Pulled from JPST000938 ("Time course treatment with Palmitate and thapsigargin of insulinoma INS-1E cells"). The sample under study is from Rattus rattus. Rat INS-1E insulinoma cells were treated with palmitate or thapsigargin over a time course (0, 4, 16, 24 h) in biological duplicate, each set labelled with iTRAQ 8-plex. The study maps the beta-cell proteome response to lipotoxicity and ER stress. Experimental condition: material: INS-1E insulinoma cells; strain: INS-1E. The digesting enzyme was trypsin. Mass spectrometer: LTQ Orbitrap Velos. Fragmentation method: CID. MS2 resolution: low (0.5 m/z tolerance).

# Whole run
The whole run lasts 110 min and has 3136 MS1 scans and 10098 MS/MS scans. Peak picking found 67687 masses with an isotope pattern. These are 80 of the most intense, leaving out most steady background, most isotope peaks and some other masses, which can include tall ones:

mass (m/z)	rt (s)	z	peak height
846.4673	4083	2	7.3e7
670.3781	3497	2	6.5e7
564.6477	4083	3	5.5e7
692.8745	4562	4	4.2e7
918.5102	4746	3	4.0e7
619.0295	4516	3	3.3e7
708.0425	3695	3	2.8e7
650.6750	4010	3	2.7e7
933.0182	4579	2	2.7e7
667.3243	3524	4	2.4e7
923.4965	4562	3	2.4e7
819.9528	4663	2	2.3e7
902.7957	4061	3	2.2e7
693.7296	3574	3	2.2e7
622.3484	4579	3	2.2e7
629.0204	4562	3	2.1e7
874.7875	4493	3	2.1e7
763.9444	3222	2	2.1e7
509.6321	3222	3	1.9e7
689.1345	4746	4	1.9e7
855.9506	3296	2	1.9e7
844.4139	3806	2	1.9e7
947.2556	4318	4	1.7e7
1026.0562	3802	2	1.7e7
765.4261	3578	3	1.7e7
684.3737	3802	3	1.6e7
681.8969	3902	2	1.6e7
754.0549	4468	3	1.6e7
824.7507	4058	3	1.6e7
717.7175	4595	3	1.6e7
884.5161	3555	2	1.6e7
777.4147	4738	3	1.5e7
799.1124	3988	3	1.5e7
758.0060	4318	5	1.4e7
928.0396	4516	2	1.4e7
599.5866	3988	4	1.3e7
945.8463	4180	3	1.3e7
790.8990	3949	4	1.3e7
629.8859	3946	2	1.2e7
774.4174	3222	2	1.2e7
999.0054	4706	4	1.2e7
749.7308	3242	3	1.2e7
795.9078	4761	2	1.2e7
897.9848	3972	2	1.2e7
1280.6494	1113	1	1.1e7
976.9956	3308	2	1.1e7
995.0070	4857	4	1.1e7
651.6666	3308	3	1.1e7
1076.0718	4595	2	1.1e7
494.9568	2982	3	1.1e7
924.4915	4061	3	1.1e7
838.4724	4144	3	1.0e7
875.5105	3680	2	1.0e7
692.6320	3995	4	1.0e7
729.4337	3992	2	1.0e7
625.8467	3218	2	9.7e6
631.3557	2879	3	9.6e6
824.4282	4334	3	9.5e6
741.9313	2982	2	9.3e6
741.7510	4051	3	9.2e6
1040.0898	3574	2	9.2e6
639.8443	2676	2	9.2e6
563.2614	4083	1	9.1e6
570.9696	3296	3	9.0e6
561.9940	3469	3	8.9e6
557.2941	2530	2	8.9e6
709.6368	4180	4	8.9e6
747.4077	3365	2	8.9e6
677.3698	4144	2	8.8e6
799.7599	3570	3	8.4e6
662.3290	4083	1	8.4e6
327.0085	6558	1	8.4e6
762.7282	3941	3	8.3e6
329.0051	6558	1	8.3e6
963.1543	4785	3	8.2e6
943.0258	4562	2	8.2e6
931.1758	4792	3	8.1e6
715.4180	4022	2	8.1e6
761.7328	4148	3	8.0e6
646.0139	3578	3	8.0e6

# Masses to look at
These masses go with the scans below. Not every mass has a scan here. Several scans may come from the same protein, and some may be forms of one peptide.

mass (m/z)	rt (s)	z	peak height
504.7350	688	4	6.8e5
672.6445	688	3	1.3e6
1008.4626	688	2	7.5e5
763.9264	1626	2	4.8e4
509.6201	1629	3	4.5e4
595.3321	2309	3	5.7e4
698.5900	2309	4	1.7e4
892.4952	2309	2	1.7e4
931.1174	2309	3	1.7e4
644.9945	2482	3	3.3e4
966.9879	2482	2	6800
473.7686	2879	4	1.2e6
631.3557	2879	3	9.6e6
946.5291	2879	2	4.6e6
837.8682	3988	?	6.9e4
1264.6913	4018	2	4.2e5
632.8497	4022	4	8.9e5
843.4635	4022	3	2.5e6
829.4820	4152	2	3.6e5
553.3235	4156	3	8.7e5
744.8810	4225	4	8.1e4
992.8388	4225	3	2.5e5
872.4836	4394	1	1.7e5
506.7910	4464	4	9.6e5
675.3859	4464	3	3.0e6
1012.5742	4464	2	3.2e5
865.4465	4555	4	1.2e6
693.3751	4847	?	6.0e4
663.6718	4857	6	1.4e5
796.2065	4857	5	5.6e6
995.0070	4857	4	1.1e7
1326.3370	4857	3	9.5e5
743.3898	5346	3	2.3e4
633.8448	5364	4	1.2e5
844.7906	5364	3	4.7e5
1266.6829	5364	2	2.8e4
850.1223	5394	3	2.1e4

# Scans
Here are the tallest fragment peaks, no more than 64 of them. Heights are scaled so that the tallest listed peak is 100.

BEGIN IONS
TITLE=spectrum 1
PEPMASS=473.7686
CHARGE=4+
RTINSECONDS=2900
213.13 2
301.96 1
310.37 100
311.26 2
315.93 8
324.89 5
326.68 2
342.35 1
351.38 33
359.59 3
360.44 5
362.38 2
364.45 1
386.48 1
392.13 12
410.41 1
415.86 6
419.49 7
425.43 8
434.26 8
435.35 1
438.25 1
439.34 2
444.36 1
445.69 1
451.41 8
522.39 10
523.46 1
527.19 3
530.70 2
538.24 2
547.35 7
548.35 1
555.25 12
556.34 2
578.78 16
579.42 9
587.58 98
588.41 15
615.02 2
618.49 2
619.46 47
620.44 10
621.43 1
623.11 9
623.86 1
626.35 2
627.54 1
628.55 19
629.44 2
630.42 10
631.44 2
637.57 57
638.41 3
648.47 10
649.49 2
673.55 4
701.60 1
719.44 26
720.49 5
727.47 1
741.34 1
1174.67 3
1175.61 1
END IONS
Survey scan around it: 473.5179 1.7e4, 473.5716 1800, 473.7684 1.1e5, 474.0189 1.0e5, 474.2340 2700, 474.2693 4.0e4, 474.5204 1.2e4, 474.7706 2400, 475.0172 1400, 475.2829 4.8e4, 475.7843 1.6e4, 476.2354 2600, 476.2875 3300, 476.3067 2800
Interpreted peaks:
| m/z | ion |
|---|---|
| 310.37 | y3(2+) |
| 324.89 | b3(2+) |
| 434.26 | b1 |
| 435.35 | b1 13C |
| 451.41 | y1 |
| 522.39 | y2 |
| 523.46 | y2 13C |
| 547.35 | b2 |
| 548.35 | b2 13C |
| 587.58 | y8(2+) |
| 619.46 | y3 |
| 623.11 | y9(2+) |
| 628.55 | b9-H2O(2+) |
| 630.42 | b3-H2O |
| 631.44 | b3-H2O 13C |
| 637.57 | b9(2+) |
| 648.47 | b3 |
| 649.49 | b3 13C |
| 673.55 | y10(2+) |
| 719.44 | b4 |
| 720.49 | b4 13C |
| 1174.67 | b8 |
| 1175.61 | b8 13C |
Peptide matches:
* [+304.2054]-ELTAPDENVPAK[+304.2054] (confidence 0.99)
From: DNA topoisomerase 1 (Top1, Q9WUL0, Rattus norvegicus)

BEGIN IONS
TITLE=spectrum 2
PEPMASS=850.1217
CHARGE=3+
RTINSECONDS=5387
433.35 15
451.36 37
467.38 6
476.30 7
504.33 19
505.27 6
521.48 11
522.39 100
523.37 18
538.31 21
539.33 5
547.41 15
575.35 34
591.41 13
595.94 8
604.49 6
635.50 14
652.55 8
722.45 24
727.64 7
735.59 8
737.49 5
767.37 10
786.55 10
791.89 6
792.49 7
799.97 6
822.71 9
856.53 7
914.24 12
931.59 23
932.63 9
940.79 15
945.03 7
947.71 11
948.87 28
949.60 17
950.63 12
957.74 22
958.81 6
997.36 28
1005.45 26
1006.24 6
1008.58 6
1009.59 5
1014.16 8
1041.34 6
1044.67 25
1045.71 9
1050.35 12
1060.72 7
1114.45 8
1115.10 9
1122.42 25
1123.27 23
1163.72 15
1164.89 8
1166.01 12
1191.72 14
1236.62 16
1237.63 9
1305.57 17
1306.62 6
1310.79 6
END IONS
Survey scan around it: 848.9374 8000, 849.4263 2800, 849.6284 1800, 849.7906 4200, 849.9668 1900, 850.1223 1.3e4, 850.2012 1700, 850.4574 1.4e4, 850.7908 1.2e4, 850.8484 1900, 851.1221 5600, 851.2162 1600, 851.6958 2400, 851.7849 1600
Interpreted peaks:
| m/z | ion |
|---|---|
| 433.35 | b1 or y1-H2O |
| 451.36 | y1 |
| 476.30 | a2 |
| 504.33 | b2 |
| 505.27 | b2 13C |
| 522.39 | y2 |
| 523.37 | y2 13C |
| 547.41 | a3 |
| 575.35 | b3 |
| 604.49 | b8(2+) |
| 635.50 | y3 |
| 722.45 | y4 |
| 735.59 | b10(2+) |
| 792.49 | y11-H2O(2+) |
| 799.97 | b11(2+) |
| 856.53 | b12(2+) |
| 914.24 | b13(2+) |
| 950.63 | y6 |
| 957.74 | b14(2+) |
| 1060.72 | b7 |
Peptide matches:
* [+304.2054]-QAAP[+15.9949]C[+57.0215]VLFFDELDSIAK[+304.2054] (confidence 0.35)
* something unlisted (confidence 0.65)
From: Transitional endoplasmic reticulum ATPase (Vcp, P46462, Rattus norvegicus), if the peptide is right

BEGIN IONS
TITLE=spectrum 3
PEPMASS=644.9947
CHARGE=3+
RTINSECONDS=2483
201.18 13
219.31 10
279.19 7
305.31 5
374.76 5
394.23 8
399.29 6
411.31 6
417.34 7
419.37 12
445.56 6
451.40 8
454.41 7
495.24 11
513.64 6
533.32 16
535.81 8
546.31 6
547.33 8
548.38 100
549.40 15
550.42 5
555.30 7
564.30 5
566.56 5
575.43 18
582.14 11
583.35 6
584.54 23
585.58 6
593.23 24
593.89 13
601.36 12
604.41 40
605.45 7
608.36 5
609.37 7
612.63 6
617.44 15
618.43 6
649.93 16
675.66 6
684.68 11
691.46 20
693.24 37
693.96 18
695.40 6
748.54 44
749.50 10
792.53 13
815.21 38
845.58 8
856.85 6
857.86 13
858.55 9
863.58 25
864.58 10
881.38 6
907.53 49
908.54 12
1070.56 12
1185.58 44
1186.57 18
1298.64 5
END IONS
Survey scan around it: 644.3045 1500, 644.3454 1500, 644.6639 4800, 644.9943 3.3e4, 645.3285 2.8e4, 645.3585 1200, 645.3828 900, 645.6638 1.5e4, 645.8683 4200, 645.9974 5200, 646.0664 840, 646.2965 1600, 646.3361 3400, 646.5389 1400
Interpreted peaks:
| m/z | ion |
|---|---|
| 374.76 | y4(2+) |
| 419.37 | b1 |
| 451.40 | y1 |
| 454.41 | b6(2+) |
| 533.32 | b2 |
| 535.81 | b7(2+) |
| 548.38 | y2 |
| 549.40 | y2 13C |
| 584.54 | b8-H2O(2+) |
| 593.23 | b8(2+) |
| 604.41 | b3 |
| 605.45 | b3 13C |
| 617.44 | y3-H2O |
| 649.93 | b9(2+) |
| 684.68 | b10-H2O(2+) |
| 691.46 | b4 |
| 693.24 | b10(2+) |
| 748.54 | y4 |
| 749.50 | y4 13C |
| 792.53 | b5 |
| 845.58 | y5-H2O |
| 863.58 | y5 |
| 864.58 | y5 13C |
| 907.53 | b6 |
| 908.54 | b6 13C |
| 1070.56 | b7 |
| 1185.58 | b8 |
| 1186.57 | b8 13C |
| 1298.64 | b9 |
Peptide matches:
* [+304.2054]-NNASTDYDLSD[-18.0106]K[+304.2054] (confidence 0.85)
* [+304.2054]-NNASTDYDLS[-18.0106]DK[+304.2054] (confidence 0.05)
Too few site-determining ions to place the modification firmly.
From: Large ribosomal subunit protein uL3 (Rpl3, P21531, Rattus norvegicus)

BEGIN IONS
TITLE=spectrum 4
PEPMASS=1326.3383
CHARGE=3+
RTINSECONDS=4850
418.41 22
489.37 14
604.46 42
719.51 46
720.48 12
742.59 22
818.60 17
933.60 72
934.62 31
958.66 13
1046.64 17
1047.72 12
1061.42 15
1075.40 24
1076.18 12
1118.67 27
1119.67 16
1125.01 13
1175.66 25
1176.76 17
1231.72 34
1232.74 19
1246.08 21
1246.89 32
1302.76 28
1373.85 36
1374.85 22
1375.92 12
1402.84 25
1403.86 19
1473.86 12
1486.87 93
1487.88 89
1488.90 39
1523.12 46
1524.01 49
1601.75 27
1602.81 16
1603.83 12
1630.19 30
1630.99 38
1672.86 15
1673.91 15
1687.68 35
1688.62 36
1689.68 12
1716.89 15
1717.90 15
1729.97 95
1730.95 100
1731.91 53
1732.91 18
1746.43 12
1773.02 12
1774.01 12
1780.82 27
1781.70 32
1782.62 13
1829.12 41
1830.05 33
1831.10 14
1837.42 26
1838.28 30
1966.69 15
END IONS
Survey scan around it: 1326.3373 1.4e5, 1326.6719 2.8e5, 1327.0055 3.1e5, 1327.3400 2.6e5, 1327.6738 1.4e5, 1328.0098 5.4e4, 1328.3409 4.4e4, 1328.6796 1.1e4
Interpreted peaks:
| m/z | ion |
|---|---|
| 418.41 | b1 |
| 489.37 | b2 |
| 604.46 | b3 |
| 719.51 | b4 |
| 720.48 | b4 13C |
| 742.59 | y7 |
| 818.60 | b5 |
| 933.60 | b6 |
| 934.62 | b6 13C |
| 958.66 | y9 |
| 1046.64 | b7 |
| 1047.72 | b7 13C |
| 1075.40 | b17(2+) |
| 1118.67 | y10 |
| 1119.67 | y10 13C |
| 1175.66 | b8 |
| 1176.76 | b8 13C |
| 1231.72 | y11 |
| 1232.74 | y11 13C |
| 1246.08 | b21(2+) |
| 1302.76 | y12 |
| 1373.85 | y13 |
| 1402.84 | b10 |
| 1403.86 | b10 13C |
| 1473.86 | b11 |
| 1486.87 | y14 |
| 1487.88 | y14 13C |
| 1523.12 | y29(2+) |
| 1630.19 | y31(2+) |
| 1672.86 | y16 |
| 1673.91 | y16 13C |
| 1687.68 | y32(2+) |
| 1716.89 | b13 |
| 1717.90 | b13 13C |
| 1729.97 | y17 |
| 1730.95 | y17 13C |
| 1780.82 | y34(2+) |
| 1829.12 | y18 |
| 1830.05 | y18 13C |
Peptide matches:
* [+304.2054]-LADDVDLEQVANETHGHVGADLAALC[+57.0215]SEAALQAIR (confidence 0.99)
From: Transitional endoplasmic reticulum ATPase (Vcp, P46462, Rattus norvegicus)

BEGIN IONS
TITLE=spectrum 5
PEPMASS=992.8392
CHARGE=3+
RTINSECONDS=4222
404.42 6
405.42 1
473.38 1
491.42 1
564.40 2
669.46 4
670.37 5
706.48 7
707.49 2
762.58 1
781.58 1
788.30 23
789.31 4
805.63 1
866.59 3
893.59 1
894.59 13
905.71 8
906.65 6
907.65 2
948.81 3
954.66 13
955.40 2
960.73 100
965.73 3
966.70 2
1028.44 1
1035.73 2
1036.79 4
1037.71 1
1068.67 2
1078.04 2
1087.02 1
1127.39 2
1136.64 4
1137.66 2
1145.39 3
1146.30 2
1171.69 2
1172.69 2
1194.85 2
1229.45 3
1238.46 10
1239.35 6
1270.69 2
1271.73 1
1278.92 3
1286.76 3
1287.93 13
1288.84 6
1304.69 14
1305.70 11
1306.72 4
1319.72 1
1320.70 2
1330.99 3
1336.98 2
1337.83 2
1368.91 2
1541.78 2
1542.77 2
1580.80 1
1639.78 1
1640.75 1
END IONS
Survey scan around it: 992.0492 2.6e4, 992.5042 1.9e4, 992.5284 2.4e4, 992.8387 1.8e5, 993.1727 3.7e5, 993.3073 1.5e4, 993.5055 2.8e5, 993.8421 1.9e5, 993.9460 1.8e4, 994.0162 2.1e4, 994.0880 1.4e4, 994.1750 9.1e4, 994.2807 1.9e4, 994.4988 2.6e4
Interpreted peaks:
| m/z | ion |
|---|---|
| 404.42 | b1 |
| 405.42 | b1 13C |
| 669.46 | b9(2+) |
| 706.48 | y6 |
| 707.49 | y6 13C |
| 788.30 | b12-H3PO4(2+) |
| 905.71 | b6 |
| 954.66 | y17(2+) |
| 1127.39 | b18-H2O(2+) |
| 1136.64 | y10 |
| 1137.66 | y10 13C |
| 1145.39 | y21-H3PO4(2+) |
| 1238.46 | y23-H3PO4(2+) |
| 1286.76 | y12-H2O |
| 1304.69 | y12 |
| 1305.70 | y12 13C |
| 1541.78 | y15-H3PO4 |
Peptide matches:
* [+304.2054]-VSVTVDYIRPAS[+79.9663]PATETVPAFSER (confidence 0.98)
From: Staphylococcal nuclease domain-containing protein 1 (Snd1, Q66X93, Rattus norvegicus)

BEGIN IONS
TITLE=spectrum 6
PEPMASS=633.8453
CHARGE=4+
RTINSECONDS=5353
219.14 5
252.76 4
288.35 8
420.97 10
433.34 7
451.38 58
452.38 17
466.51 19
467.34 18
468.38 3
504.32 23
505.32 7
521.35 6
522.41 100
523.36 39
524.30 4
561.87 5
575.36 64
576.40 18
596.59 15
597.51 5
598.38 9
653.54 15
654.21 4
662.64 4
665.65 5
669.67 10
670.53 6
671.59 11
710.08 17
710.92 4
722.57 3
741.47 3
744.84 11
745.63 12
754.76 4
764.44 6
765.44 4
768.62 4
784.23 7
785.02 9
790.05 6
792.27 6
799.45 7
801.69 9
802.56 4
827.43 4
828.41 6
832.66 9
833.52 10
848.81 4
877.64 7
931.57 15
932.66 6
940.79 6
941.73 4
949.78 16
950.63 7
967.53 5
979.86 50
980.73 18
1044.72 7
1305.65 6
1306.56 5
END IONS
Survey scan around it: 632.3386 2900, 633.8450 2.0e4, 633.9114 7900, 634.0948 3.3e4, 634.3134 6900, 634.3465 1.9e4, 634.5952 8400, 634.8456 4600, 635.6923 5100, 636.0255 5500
Interpreted peaks:
| m/z | ion |
|---|---|
| 288.35 | b3(2+) |
| 451.38 | y1 |
| 452.38 | y1 13C |
| 466.51 | b6(2+) |
| 504.32 | b2 |
| 505.32 | b2 13C |
| 522.41 | y2 |
| 523.36 | y2 13C |
| 575.36 | b3 |
| 576.40 | b3 13C |
| 596.59 | b8(2+) |
| 669.67 | b9(2+) |
| 671.59 | y9(2+) |
| 722.57 | y4 |
| 744.84 | y10(2+) |
| 801.69 | y11(2+) |
| 931.57 | b6 |
| 949.78 | b14(2+) |
| 979.86 | y14(2+) |
| 1044.72 | b7 |
Peptide matches:
* [+304.2054]-QAAPC[+57.0215]VLFFDELDSIAK[+304.2054] (confidence 0.99)
From: Transitional endoplasmic reticulum ATPase (Vcp, P46462, Rattus norvegicus)

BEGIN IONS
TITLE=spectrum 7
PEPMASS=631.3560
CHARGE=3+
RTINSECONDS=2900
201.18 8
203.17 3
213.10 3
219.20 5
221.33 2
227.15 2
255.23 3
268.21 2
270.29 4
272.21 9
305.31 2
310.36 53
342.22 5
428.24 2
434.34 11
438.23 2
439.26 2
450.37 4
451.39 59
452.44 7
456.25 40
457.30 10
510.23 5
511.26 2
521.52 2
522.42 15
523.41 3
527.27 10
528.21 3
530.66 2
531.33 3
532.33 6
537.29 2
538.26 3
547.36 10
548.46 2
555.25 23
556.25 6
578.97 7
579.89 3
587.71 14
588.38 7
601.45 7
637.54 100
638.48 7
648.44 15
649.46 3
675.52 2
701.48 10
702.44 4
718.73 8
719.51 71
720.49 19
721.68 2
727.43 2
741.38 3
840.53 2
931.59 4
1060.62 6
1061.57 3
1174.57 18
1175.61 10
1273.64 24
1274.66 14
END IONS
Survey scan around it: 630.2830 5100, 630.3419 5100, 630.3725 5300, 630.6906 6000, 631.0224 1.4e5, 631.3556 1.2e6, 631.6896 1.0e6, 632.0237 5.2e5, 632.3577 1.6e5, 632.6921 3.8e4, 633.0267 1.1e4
Same neutral mass as scan 1, at another charge and at about the same time. The peaks in common include that scan's b2, b3, b4, b8, b9(2+), y1, y2 and y3(2+).
Interpreted peaks:
| m/z | ion |
|---|---|
| 310.36 | y3(2+) |
| 434.34 | b1 |
| 451.39 | y1 |
| 452.44 | y1 13C |
| 522.42 | y2 |
| 523.41 | y2 13C |
| 547.36 | b2 |
| 548.46 | b2 13C |
| 587.71 | y8(2+) or b8(2+) |
| 601.45 | y3-H2O |
| 637.54 | b9(2+) |
| 648.44 | b3 |
| 649.46 | b3 13C |
| 701.48 | b4-H2O or y4-NH3 |
| 718.73 | y4 |
| 719.51 | b4 |
| 720.49 | b4 13C |
| 931.59 | b6 |
| 1060.62 | b7 |
| 1061.57 | b7 13C |
| 1174.57 | b8 |
| 1175.61 | b8 13C |
| 1273.64 | b9 |
| 1274.66 | b9 13C |
Peptide matches:
* [+304.2054]-ELTAPDENVPAK[+304.2054] (confidence 0.99)
From: DNA topoisomerase 1 (Top1, Q9WUL0, Rattus norvegicus)

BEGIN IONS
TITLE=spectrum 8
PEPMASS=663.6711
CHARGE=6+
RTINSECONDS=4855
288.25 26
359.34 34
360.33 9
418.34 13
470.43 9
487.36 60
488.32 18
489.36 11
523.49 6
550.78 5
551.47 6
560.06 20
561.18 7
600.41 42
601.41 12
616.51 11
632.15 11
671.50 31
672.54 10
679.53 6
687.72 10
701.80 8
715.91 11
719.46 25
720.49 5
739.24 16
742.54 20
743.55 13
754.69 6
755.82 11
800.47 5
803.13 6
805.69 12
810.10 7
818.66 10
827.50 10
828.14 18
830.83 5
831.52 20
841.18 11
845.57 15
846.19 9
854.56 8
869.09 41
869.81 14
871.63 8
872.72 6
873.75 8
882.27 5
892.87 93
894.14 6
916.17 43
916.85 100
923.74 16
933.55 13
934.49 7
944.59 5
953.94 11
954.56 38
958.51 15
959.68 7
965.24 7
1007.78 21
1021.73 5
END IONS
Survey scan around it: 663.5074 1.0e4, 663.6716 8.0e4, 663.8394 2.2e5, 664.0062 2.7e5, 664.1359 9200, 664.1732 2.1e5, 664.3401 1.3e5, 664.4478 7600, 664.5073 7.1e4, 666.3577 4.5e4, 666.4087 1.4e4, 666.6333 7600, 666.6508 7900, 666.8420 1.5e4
Same neutral mass as scan 4, in a different charge state and at about the same time. Shared peaks include that scan's b1, b4, b5, b6, y7 and y9.
Interpreted peaks:
| m/z | ion |
|---|---|
| 288.25 | y2 |
| 359.34 | y3 |
| 360.33 | y3 13C |
| 418.34 | b1 |
| 487.36 | y4 |
| 488.32 | y4 13C |
| 560.06 | y10(2+) |
| 600.41 | y5 |
| 601.41 | y5 13C |
| 616.51 | y11(2+) |
| 671.50 | y6 |
| 672.54 | y6 13C |
| 719.46 | b4 |
| 720.49 | b4 13C |
| 742.54 | y7 |
| 743.55 | y7 13C |
| 800.47 | b5-H2O |
| 818.66 | b5 |
| 854.56 | y8-NH3 |
| 869.09 | b22(3+) |
| 871.63 | y8 |
| 916.17 | b24(3+) |
| 933.55 | b6 |
| 934.49 | b6 13C |
| 958.51 | y9 |
| 959.68 | y9 13C |
Peptide matches:
* [+304.2054]-LADDVDLEQVANETHGHVGADLAALC[+57.0215]SEAALQAIR (confidence 0.99)
From: Transitional endoplasmic reticulum ATPase (Vcp, P46462, Rattus norvegicus)

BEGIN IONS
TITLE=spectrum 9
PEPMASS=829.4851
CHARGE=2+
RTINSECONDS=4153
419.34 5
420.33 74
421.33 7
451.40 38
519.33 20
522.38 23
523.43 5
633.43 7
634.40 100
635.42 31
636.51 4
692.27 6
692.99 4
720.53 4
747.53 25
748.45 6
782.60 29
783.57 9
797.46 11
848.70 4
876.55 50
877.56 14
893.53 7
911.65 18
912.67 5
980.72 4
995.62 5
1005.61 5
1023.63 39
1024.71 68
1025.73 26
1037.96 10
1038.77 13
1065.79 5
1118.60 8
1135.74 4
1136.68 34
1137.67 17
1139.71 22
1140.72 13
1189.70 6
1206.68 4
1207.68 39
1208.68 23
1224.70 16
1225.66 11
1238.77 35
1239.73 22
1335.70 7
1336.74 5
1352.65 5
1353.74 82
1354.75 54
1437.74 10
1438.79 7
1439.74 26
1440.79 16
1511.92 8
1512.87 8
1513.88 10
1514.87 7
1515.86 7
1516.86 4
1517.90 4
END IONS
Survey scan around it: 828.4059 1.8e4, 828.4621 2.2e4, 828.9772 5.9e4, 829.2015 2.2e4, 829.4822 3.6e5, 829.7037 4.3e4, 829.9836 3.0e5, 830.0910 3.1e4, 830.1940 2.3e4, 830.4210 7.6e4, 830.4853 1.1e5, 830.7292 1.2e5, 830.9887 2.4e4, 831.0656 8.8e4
Interpreted peaks:
| m/z | ion |
|---|---|
| 420.33 | b1 |
| 421.33 | b1 13C |
| 451.40 | y1 |
| 519.33 | b2 |
| 522.38 | y2 |
| 523.43 | y2 13C |
| 634.40 | b3 |
| 747.53 | b4 |
| 748.45 | b4 13C |
| 782.60 | y4 |
| 783.57 | y4 13C |
| 876.55 | b5 |
| 877.56 | b5 13C |
| 893.53 | y5-H2O |
| 911.65 | y5 |
| 912.67 | y5 13C |
| 995.62 | a6 |
| 1005.61 | b6-H2O |
| 1023.63 | b6 |
| 1024.71 | y6 |
| 1025.73 | y6 13C |
| 1118.60 | b7-H2O |
| 1136.68 | b7 |
| 1137.67 | b7 13C |
| 1139.71 | y7 |
| 1140.72 | y7 13C |
| 1189.70 | b8-H2O |
| 1207.68 | b8 |
| 1208.68 | b8 13C |
| 1238.77 | y8 |
| 1239.73 | y8 13C |
Peptide matches:
* [+304.2054]-DVDLEFLAK[+304.2054] (confidence 0.99)
From: Transitional endoplasmic reticulum ATPase (Vcp, P46462, Rattus norvegicus)

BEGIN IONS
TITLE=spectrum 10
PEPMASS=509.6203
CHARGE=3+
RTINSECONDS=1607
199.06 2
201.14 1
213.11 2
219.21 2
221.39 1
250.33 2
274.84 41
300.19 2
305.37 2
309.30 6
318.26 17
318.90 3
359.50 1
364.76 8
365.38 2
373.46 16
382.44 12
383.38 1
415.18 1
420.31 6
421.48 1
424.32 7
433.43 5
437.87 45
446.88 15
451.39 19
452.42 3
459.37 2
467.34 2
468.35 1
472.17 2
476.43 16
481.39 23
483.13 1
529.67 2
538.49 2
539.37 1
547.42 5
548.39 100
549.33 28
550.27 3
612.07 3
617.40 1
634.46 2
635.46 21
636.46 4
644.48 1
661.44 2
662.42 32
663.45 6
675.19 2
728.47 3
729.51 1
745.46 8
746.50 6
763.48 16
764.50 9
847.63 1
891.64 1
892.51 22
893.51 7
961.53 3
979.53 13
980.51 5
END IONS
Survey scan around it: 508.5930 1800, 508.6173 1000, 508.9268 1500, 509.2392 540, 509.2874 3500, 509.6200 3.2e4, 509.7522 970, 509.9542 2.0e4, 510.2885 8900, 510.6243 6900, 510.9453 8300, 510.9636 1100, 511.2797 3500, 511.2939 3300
Interpreted peaks:
| m/z | ion |
|---|---|
| 274.84 | y2(2+) |
| 318.26 | y3(2+) |
| 373.46 | b4-H2O(2+) |
| 382.44 | b4(2+) |
| 420.31 | b1 |
| 421.48 | b1 13C |
| 424.32 | y5-H2O(2+) |
| 437.87 | b5-H2O(2+) |
| 446.88 | b5(2+) |
| 451.39 | y1 |
| 452.42 | y1 13C |
| 548.39 | y2 |
| 634.46 | a3 |
| 635.46 | y3 |
| 636.46 | y3 13C |
| 662.42 | b3 |
| 663.45 | b3 13C |
| 745.46 | b4-H2O |
| 763.48 | b4 |
| 892.51 | b5 |
| 893.51 | b5 13C |
| 979.53 | b6 |
| 980.51 | b6 13C |
Peptide matches:
* [+304.2054]-DELTESPK[+304.2054] (confidence 0.99)
From: SERPINE1 mRNA-binding protein 1 (Serbp1, Q6AXS5, Rattus norvegicus)

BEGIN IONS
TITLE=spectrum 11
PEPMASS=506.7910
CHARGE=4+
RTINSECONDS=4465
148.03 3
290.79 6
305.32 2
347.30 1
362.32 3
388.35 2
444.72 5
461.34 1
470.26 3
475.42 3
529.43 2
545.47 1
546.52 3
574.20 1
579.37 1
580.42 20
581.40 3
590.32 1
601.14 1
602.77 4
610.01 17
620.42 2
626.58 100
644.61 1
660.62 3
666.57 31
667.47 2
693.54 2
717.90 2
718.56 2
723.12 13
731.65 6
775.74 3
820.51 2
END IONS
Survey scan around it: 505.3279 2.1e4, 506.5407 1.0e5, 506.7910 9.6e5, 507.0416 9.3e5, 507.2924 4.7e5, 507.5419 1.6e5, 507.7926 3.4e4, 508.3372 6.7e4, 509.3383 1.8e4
Interpreted peaks:
| m/z | ion |
|---|---|
| 148.03 | y1 |
| 290.79 | y2(2+) |
| 362.32 | b1 |
| 475.42 | b2 |
| 546.52 | y6(2+) |
| 580.42 | y2 |
| 581.40 | y2 13C |
| 610.01 | b8(2+) |
| 626.58 | b11(3+) |
| 660.62 | y8(2+) |
| 666.57 | b9(2+) |
| 693.54 | y3 |
| 723.12 | b10(2+) |
| 775.74 | y10(2+) |
| 820.51 | b5 |
Peptide matches:
* [+304.2054]-GLDDDLRELLK[+304.2054]E (confidence 0.99)
From: Serine/threonine-protein phosphatase CPPED1 (Cpped1, Q66H71, Rattus norvegicus)

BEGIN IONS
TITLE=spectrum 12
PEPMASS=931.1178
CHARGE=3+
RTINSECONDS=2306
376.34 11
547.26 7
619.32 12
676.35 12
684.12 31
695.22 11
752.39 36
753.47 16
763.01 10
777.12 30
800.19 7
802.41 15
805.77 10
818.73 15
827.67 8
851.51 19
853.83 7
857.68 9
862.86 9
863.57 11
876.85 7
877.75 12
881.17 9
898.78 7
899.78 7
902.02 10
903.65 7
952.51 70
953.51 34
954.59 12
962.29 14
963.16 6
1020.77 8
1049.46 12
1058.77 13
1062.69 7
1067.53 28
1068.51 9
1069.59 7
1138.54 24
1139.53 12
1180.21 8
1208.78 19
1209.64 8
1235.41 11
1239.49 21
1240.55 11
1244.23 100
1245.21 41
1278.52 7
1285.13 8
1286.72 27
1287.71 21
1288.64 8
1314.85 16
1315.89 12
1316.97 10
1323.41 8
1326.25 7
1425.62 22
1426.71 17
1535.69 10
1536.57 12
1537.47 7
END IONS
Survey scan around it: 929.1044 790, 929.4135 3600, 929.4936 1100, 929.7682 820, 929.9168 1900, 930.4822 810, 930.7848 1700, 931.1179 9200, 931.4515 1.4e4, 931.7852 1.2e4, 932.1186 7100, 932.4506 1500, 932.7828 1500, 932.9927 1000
Interpreted peaks:
| m/z | ion |
|---|---|
| 376.34 | b1 |
| 547.26 | b3 |
| 619.32 | b6(2+) |
| 684.12 | b7(2+) |
| 695.22 | y5 |
| 752.39 | y6 |
| 753.47 | y6 13C |
| 777.12 | b9(2+) |
| 827.67 | b10(2+) |
| 851.51 | y7 |
| 862.86 | b11(2+) |
| 952.51 | y8 |
| 953.51 | y8 13C |
| 1020.77 | b14(2+) |
| 1058.77 | y16(2+) |
| 1067.53 | y9 |
| 1068.51 | y9 13C |
| 1138.54 | y10 |
| 1139.53 | y10 13C |
| 1180.21 | y18(2+) |
| 1208.78 | y19(2+) |
| 1239.49 | y11 |
| 1240.55 | y11 13C |
| 1425.62 | y13 |
| 1426.71 | y13 13C |
Peptide matches:
* [+304.2054]-AGNEK[+304.2054]EEGETADTVGC[+57.0215]C[+57.0215]SLR (confidence 0.99)
From: DNA topoisomerase 1 (Top1, Q9WUL0, Rattus norvegicus)

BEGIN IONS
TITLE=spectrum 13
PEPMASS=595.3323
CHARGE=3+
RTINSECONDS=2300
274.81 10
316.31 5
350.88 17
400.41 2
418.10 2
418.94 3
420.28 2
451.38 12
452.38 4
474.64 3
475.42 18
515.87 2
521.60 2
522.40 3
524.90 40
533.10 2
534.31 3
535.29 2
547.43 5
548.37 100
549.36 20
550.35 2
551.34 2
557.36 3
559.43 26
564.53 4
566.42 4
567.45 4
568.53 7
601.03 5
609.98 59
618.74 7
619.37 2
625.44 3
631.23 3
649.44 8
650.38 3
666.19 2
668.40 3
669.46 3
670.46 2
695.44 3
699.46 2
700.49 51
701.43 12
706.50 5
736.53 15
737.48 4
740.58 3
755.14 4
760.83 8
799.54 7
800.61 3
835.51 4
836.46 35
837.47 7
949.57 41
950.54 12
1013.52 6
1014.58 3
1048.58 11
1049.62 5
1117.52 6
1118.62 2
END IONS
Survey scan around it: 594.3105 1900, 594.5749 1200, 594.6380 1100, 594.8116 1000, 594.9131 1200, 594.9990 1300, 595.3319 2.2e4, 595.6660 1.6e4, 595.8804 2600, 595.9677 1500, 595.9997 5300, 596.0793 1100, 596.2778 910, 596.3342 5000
Interpreted peaks:
| m/z | ion |
|---|---|
| 274.81 | y2(2+) |
| 451.38 | y1 |
| 452.38 | y1 13C |
| 524.90 | b7(2+) |
| 548.37 | y2 |
| 549.36 | y2 13C |
| 609.98 | b9-H2O(2+) |
| 625.44 | y9(2+) |
| 649.44 | y3 |
| 736.53 | y4 |
| 737.48 | y4 13C |
| 835.51 | y5 |
| 836.46 | b5 |
| 837.47 | b5 13C |
| 949.57 | b6 |
| 950.54 | b6 13C |
| 1048.58 | b7 |
| 1049.62 | b7 13C |
Peptide matches:
* [+304.2054]-TEDGEIVSTPK[+304.2054] (confidence 0.99)
From: Nucleoporin 160 (Nup160, D3ZBL6, Rattus norvegicus)

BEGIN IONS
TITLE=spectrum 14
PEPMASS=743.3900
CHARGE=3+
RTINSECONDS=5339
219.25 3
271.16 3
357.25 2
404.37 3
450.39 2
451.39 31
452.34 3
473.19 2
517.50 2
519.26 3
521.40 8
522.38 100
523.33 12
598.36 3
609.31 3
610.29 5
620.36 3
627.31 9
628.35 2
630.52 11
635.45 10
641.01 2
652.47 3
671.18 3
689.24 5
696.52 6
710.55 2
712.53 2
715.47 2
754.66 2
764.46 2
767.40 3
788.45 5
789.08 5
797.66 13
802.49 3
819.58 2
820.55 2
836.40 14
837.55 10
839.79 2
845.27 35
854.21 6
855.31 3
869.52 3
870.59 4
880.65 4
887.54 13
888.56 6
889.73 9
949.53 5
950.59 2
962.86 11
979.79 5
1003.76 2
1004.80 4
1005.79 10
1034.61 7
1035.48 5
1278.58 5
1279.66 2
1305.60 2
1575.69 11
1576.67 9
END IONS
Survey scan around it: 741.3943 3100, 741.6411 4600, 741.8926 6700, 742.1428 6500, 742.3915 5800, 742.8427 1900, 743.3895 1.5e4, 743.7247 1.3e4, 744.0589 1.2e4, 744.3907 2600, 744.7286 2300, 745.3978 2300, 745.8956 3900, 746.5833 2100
Compared with scan 6, this peptide measures about 304.20 Da lighter. Recurring here: scan 6's y1, y2 and y14(2+). Shifted by that mass, divided by the ion's charge: that scan's b3 to 271.16, b6 to 627.31, b14(2+) to 797.66.
Interpreted peaks:
| m/z | ion |
|---|---|
| 271.16 | b3 |
| 451.39 | y1 |
| 452.34 | y1 13C |
| 522.38 | y2 |
| 523.33 | y2 13C |
| 609.31 | b6-H2O |
| 610.29 | b6-NH3 |
| 627.31 | b6 |
| 628.35 | b6 13C |
| 635.45 | y3 |
| 696.52 | b12(2+) |
| 788.45 | b14-H2O(2+) |
| 797.66 | b14(2+) |
| 819.58 | y5-H2O |
| 837.55 | y5 |
| 845.27 | b15-H2O(2+) |
| 869.52 | b8-H2O |
| 880.65 | b16-H2O(2+) |
| 887.54 | b8 |
| 888.56 | b8 13C |
| 889.73 | b16(2+) |
| 979.79 | y14(2+) |
| 1034.61 | b9 |
| 1035.48 | b9 13C |
| 1278.58 | b11 |
| 1279.66 | b11 13C |
| 1575.69 | b14-H2O |
| 1576.67 | b14-H2O 13C |
Peptide matches:
* QAAPC[+57.0215]VLFFDELDSIAK[+304.2054] (confidence 0.99)
From: Transitional endoplasmic reticulum ATPase (Vcp, P46462, Rattus norvegicus)

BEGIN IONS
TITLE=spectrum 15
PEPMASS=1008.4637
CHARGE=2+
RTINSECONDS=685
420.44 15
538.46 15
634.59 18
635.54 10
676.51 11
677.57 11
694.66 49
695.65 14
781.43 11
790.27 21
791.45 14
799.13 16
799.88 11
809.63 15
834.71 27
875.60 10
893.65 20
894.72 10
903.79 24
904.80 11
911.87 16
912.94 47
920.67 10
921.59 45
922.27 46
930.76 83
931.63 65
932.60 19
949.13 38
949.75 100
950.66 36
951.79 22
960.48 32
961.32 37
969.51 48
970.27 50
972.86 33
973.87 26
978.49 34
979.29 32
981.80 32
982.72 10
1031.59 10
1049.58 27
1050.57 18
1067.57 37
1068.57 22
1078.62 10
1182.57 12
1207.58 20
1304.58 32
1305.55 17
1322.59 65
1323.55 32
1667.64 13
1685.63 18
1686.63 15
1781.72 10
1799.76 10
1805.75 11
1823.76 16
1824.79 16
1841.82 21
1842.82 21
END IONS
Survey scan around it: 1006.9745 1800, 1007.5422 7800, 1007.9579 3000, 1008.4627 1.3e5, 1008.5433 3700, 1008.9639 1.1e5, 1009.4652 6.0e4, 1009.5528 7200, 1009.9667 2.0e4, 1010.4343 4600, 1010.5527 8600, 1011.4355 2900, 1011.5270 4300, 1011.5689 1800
Interpreted peaks:
| m/z | ion |
|---|---|
| 420.44 | b1 |
| 676.51 | y5-H2O |
| 694.66 | y5 |
| 695.65 | y5 13C |
| 799.13 | y12(2+) |
| 809.63 | y6 |
| 834.71 | b4 |
| 920.67 | y7-H2O |
| 949.75 | b5 |
| 950.66 | b5 13C |
| 1049.58 | y8-H2O |
| 1050.57 | y8-H2O 13C |
| 1067.57 | y8 |
| 1068.57 | y8 13C |
| 1078.62 | b6 |
| 1182.57 | y9 |
| 1207.58 | b7 |
| 1322.59 | b8 |
| 1323.55 | b8 13C |
| 1685.63 | b11 |
| 1686.63 | b11 13C |
| 1841.82 | b12 |
| 1842.82 | b12 13C |
Peptide matches:
* [+304.2054]-DREEDEEDAYERR (confidence 0.99)
From: RNA-binding protein 25 (Rbm25, A0A8I6GMR5, Rattus norvegicus)

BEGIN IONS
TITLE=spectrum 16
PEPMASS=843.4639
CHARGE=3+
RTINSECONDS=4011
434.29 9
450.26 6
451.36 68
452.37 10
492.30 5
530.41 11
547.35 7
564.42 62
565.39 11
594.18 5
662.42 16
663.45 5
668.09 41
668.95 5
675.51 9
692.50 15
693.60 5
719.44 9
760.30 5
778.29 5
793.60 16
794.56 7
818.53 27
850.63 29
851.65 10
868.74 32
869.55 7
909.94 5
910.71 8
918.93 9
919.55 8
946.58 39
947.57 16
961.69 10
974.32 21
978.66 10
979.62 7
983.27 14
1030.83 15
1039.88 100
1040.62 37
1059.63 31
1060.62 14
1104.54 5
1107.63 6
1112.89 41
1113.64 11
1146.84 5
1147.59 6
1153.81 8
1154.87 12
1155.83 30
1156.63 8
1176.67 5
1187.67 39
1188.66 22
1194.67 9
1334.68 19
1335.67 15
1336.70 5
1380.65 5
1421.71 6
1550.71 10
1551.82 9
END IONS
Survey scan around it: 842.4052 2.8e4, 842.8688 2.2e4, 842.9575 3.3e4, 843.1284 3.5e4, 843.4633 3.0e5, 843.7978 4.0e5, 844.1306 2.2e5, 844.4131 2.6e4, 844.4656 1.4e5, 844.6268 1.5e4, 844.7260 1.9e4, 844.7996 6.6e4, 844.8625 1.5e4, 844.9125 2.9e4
Interpreted peaks:
| m/z | ion |
|---|---|
| 434.29 | b1 |
| 451.36 | y1 |
| 452.37 | y1 13C |
| 530.41 | b7(2+) or b2-NH3 |
| 547.35 | b2 |
| 564.42 | y2 |
| 565.39 | y2 13C |
| 662.42 | b3 |
| 663.45 | b3 13C |
| 668.09 | b9(2+) |
| 675.51 | y3-NH3 |
| 692.50 | y3 |
| 693.60 | y3 13C |
| 719.44 | b4 |
| 793.60 | y4 |
| 794.56 | y4 13C |
| 818.53 | b5 |
| 850.63 | y5 |
| 851.65 | y5 13C |
| 868.74 | b13(2+) |
| 909.94 | b14-H2O(2+) |
| 918.93 | b14(2+) |
| 946.58 | b6 |
| 947.57 | b6 13C |
| 961.69 | y6-NH3 |
| 974.32 | b15-H2O(2+) |
| 978.66 | y6 |
| 979.62 | y6 13C |
| 983.27 | b15(2+) |
| 1030.83 | b16-H2O(2+) |
| 1039.88 | b16(2+) |
| 1059.63 | b7 |
| 1060.62 | b7 13C |
| 1107.63 | y7 |
| 1176.67 | y8-H2O |
| 1187.67 | b8 |
| 1188.66 | b8 13C |
| 1194.67 | y8 |
| 1334.68 | b9 |
| 1335.67 | b9 13C |
| 1421.71 | b10 |
| 1550.71 | b11 |
| 1551.82 | b11 13C |
Peptide matches:
* [+304.2054]-ELDGVQLQFSEQGTQIK[+304.2054] (confidence 0.99)
From: Rat GCP360 (Golgb1, Q63714, Rattus norvegicus)

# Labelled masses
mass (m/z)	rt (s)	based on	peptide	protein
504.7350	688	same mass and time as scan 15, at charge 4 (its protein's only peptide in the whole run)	[+304.2054]-DREEDEEDAYERR	Rbm25 (rests on one peptide)
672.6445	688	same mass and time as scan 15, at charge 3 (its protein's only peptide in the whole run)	[+304.2054]-DREEDEEDAYERR	Rbm25 (rests on one peptide)
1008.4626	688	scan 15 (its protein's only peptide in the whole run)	[+304.2054]-DREEDEEDAYERR	Rbm25 (rests on one peptide)
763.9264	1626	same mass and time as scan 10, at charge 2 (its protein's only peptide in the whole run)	[+304.2054]-DELTESPK[+304.2054]	Serbp1 (rests on one peptide)
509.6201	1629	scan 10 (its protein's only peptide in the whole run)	[+304.2054]-DELTESPK[+304.2054]	Serbp1 (rests on one peptide)
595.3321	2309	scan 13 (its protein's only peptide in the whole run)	[+304.2054]-TEDGEIVSTPK[+304.2054]	Nup160 (rests on one peptide)
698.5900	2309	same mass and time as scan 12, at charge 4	[+304.2054]-AGNEK[+304.2054]EEGETADTVGC[+57.0215]C[+57.0215]SLR	Top1
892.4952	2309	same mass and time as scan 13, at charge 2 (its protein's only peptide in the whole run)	[+304.2054]-TEDGEIVSTPK[+304.2054]	Nup160 (rests on one peptide)
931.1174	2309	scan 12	[+304.2054]-AGNEK[+304.2054]EEGETADTVGC[+57.0215]C[+57.0215]SLR	Top1
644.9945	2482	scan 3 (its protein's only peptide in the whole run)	[+304.2054]-NNASTDYDLSD[-18.0106]K[+304.2054] (site uncertain)	Rpl3 (rests on one peptide)
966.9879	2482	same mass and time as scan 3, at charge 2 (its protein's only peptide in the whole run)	[+304.2054]-NNASTDYDLSD[-18.0106]K[+304.2054] (site uncertain)	Rpl3 (rests on one peptide)
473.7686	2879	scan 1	[+304.2054]-ELTAPDENVPAK[+304.2054]	Top1
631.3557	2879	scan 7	[+304.2054]-ELTAPDENVPAK[+304.2054]	Top1
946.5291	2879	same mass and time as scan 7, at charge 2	[+304.2054]-ELTAPDENVPAK[+304.2054]	Top1
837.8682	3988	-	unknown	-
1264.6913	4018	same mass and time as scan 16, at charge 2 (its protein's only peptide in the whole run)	[+304.2054]-ELDGVQLQFSEQGTQIK[+304.2054]	Golgb1 (rests on one peptide)
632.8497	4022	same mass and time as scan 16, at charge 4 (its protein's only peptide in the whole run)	[+304.2054]-ELDGVQLQFSEQGTQIK[+304.2054]	Golgb1 (rests on one peptide)
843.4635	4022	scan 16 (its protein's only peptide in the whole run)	[+304.2054]-ELDGVQLQFSEQGTQIK[+304.2054]	Golgb1 (rests on one peptide)
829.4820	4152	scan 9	[+304.2054]-DVDLEFLAK[+304.2054]	Vcp
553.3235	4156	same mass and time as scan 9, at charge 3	[+304.2054]-DVDLEFLAK[+304.2054]	Vcp
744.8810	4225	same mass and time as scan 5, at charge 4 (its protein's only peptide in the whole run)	[+304.2054]-VSVTVDYIRPAS[+79.9663]PATETVPAFSER	Snd1 (rests on one peptide)
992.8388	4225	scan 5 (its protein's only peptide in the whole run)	[+304.2054]-VSVTVDYIRPAS[+79.9663]PATETVPAFSER	Snd1 (rests on one peptide)
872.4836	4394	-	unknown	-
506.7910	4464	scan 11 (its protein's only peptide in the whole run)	[+304.2054]-GLDDDLRELLK[+304.2054]E	Cpped1 (rests on one peptide)
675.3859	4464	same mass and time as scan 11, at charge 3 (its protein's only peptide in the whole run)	[+304.2054]-GLDDDLRELLK[+304.2054]E	Cpped1 (rests on one peptide)
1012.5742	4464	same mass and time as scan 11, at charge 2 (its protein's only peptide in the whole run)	[+304.2054]-GLDDDLRELLK[+304.2054]E	Cpped1 (rests on one peptide)
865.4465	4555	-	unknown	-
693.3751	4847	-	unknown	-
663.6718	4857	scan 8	[+304.2054]-LADDVDLEQVANETHGHVGADLAALC[+57.0215]SEAALQAIR	Vcp
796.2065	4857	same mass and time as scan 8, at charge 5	[+304.2054]-LADDVDLEQVANETHGHVGADLAALC[+57.0215]SEAALQAIR	Vcp
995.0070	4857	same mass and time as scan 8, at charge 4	[+304.2054]-LADDVDLEQVANETHGHVGADLAALC[+57.0215]SEAALQAIR	Vcp
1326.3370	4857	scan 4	[+304.2054]-LADDVDLEQVANETHGHVGADLAALC[+57.0215]SEAALQAIR	Vcp
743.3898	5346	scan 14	QAAPC[+57.0215]VLFFDELDSIAK[+304.2054]	Vcp
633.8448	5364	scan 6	[+304.2054]-QAAPC[+57.0215]VLFFDELDSIAK[+304.2054]	Vcp
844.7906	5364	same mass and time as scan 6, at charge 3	[+304.2054]-QAAPC[+57.0215]VLFFDELDSIAK[+304.2054]	Vcp
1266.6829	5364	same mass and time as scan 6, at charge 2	[+304.2054]-QAAPC[+57.0215]VLFFDELDSIAK[+304.2054]	Vcp
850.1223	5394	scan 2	[+304.2054]-QAAP[+15.9949]C[+57.0215]VLFFDELDSIAK[+304.2054] (only a guess)	Vcp, if the peptide is right

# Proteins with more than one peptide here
- Scans 1, 7 and 12: 2 peptides of DNA topoisomerase 1 (Top1, Q9WUL0, Rattus norvegicus). These scans cover residues 491-510 and 606-617 of its 767 residues.
- Scans 4, 6, 8, 9 and 14: 3 peptides of Transitional endoplasmic reticulum ATPase (Vcp, P46462, Rattus norvegicus). These scans cover residues 390-424, 568-584 and 669-677 of its 806 residues. Scan 2 may belong here too.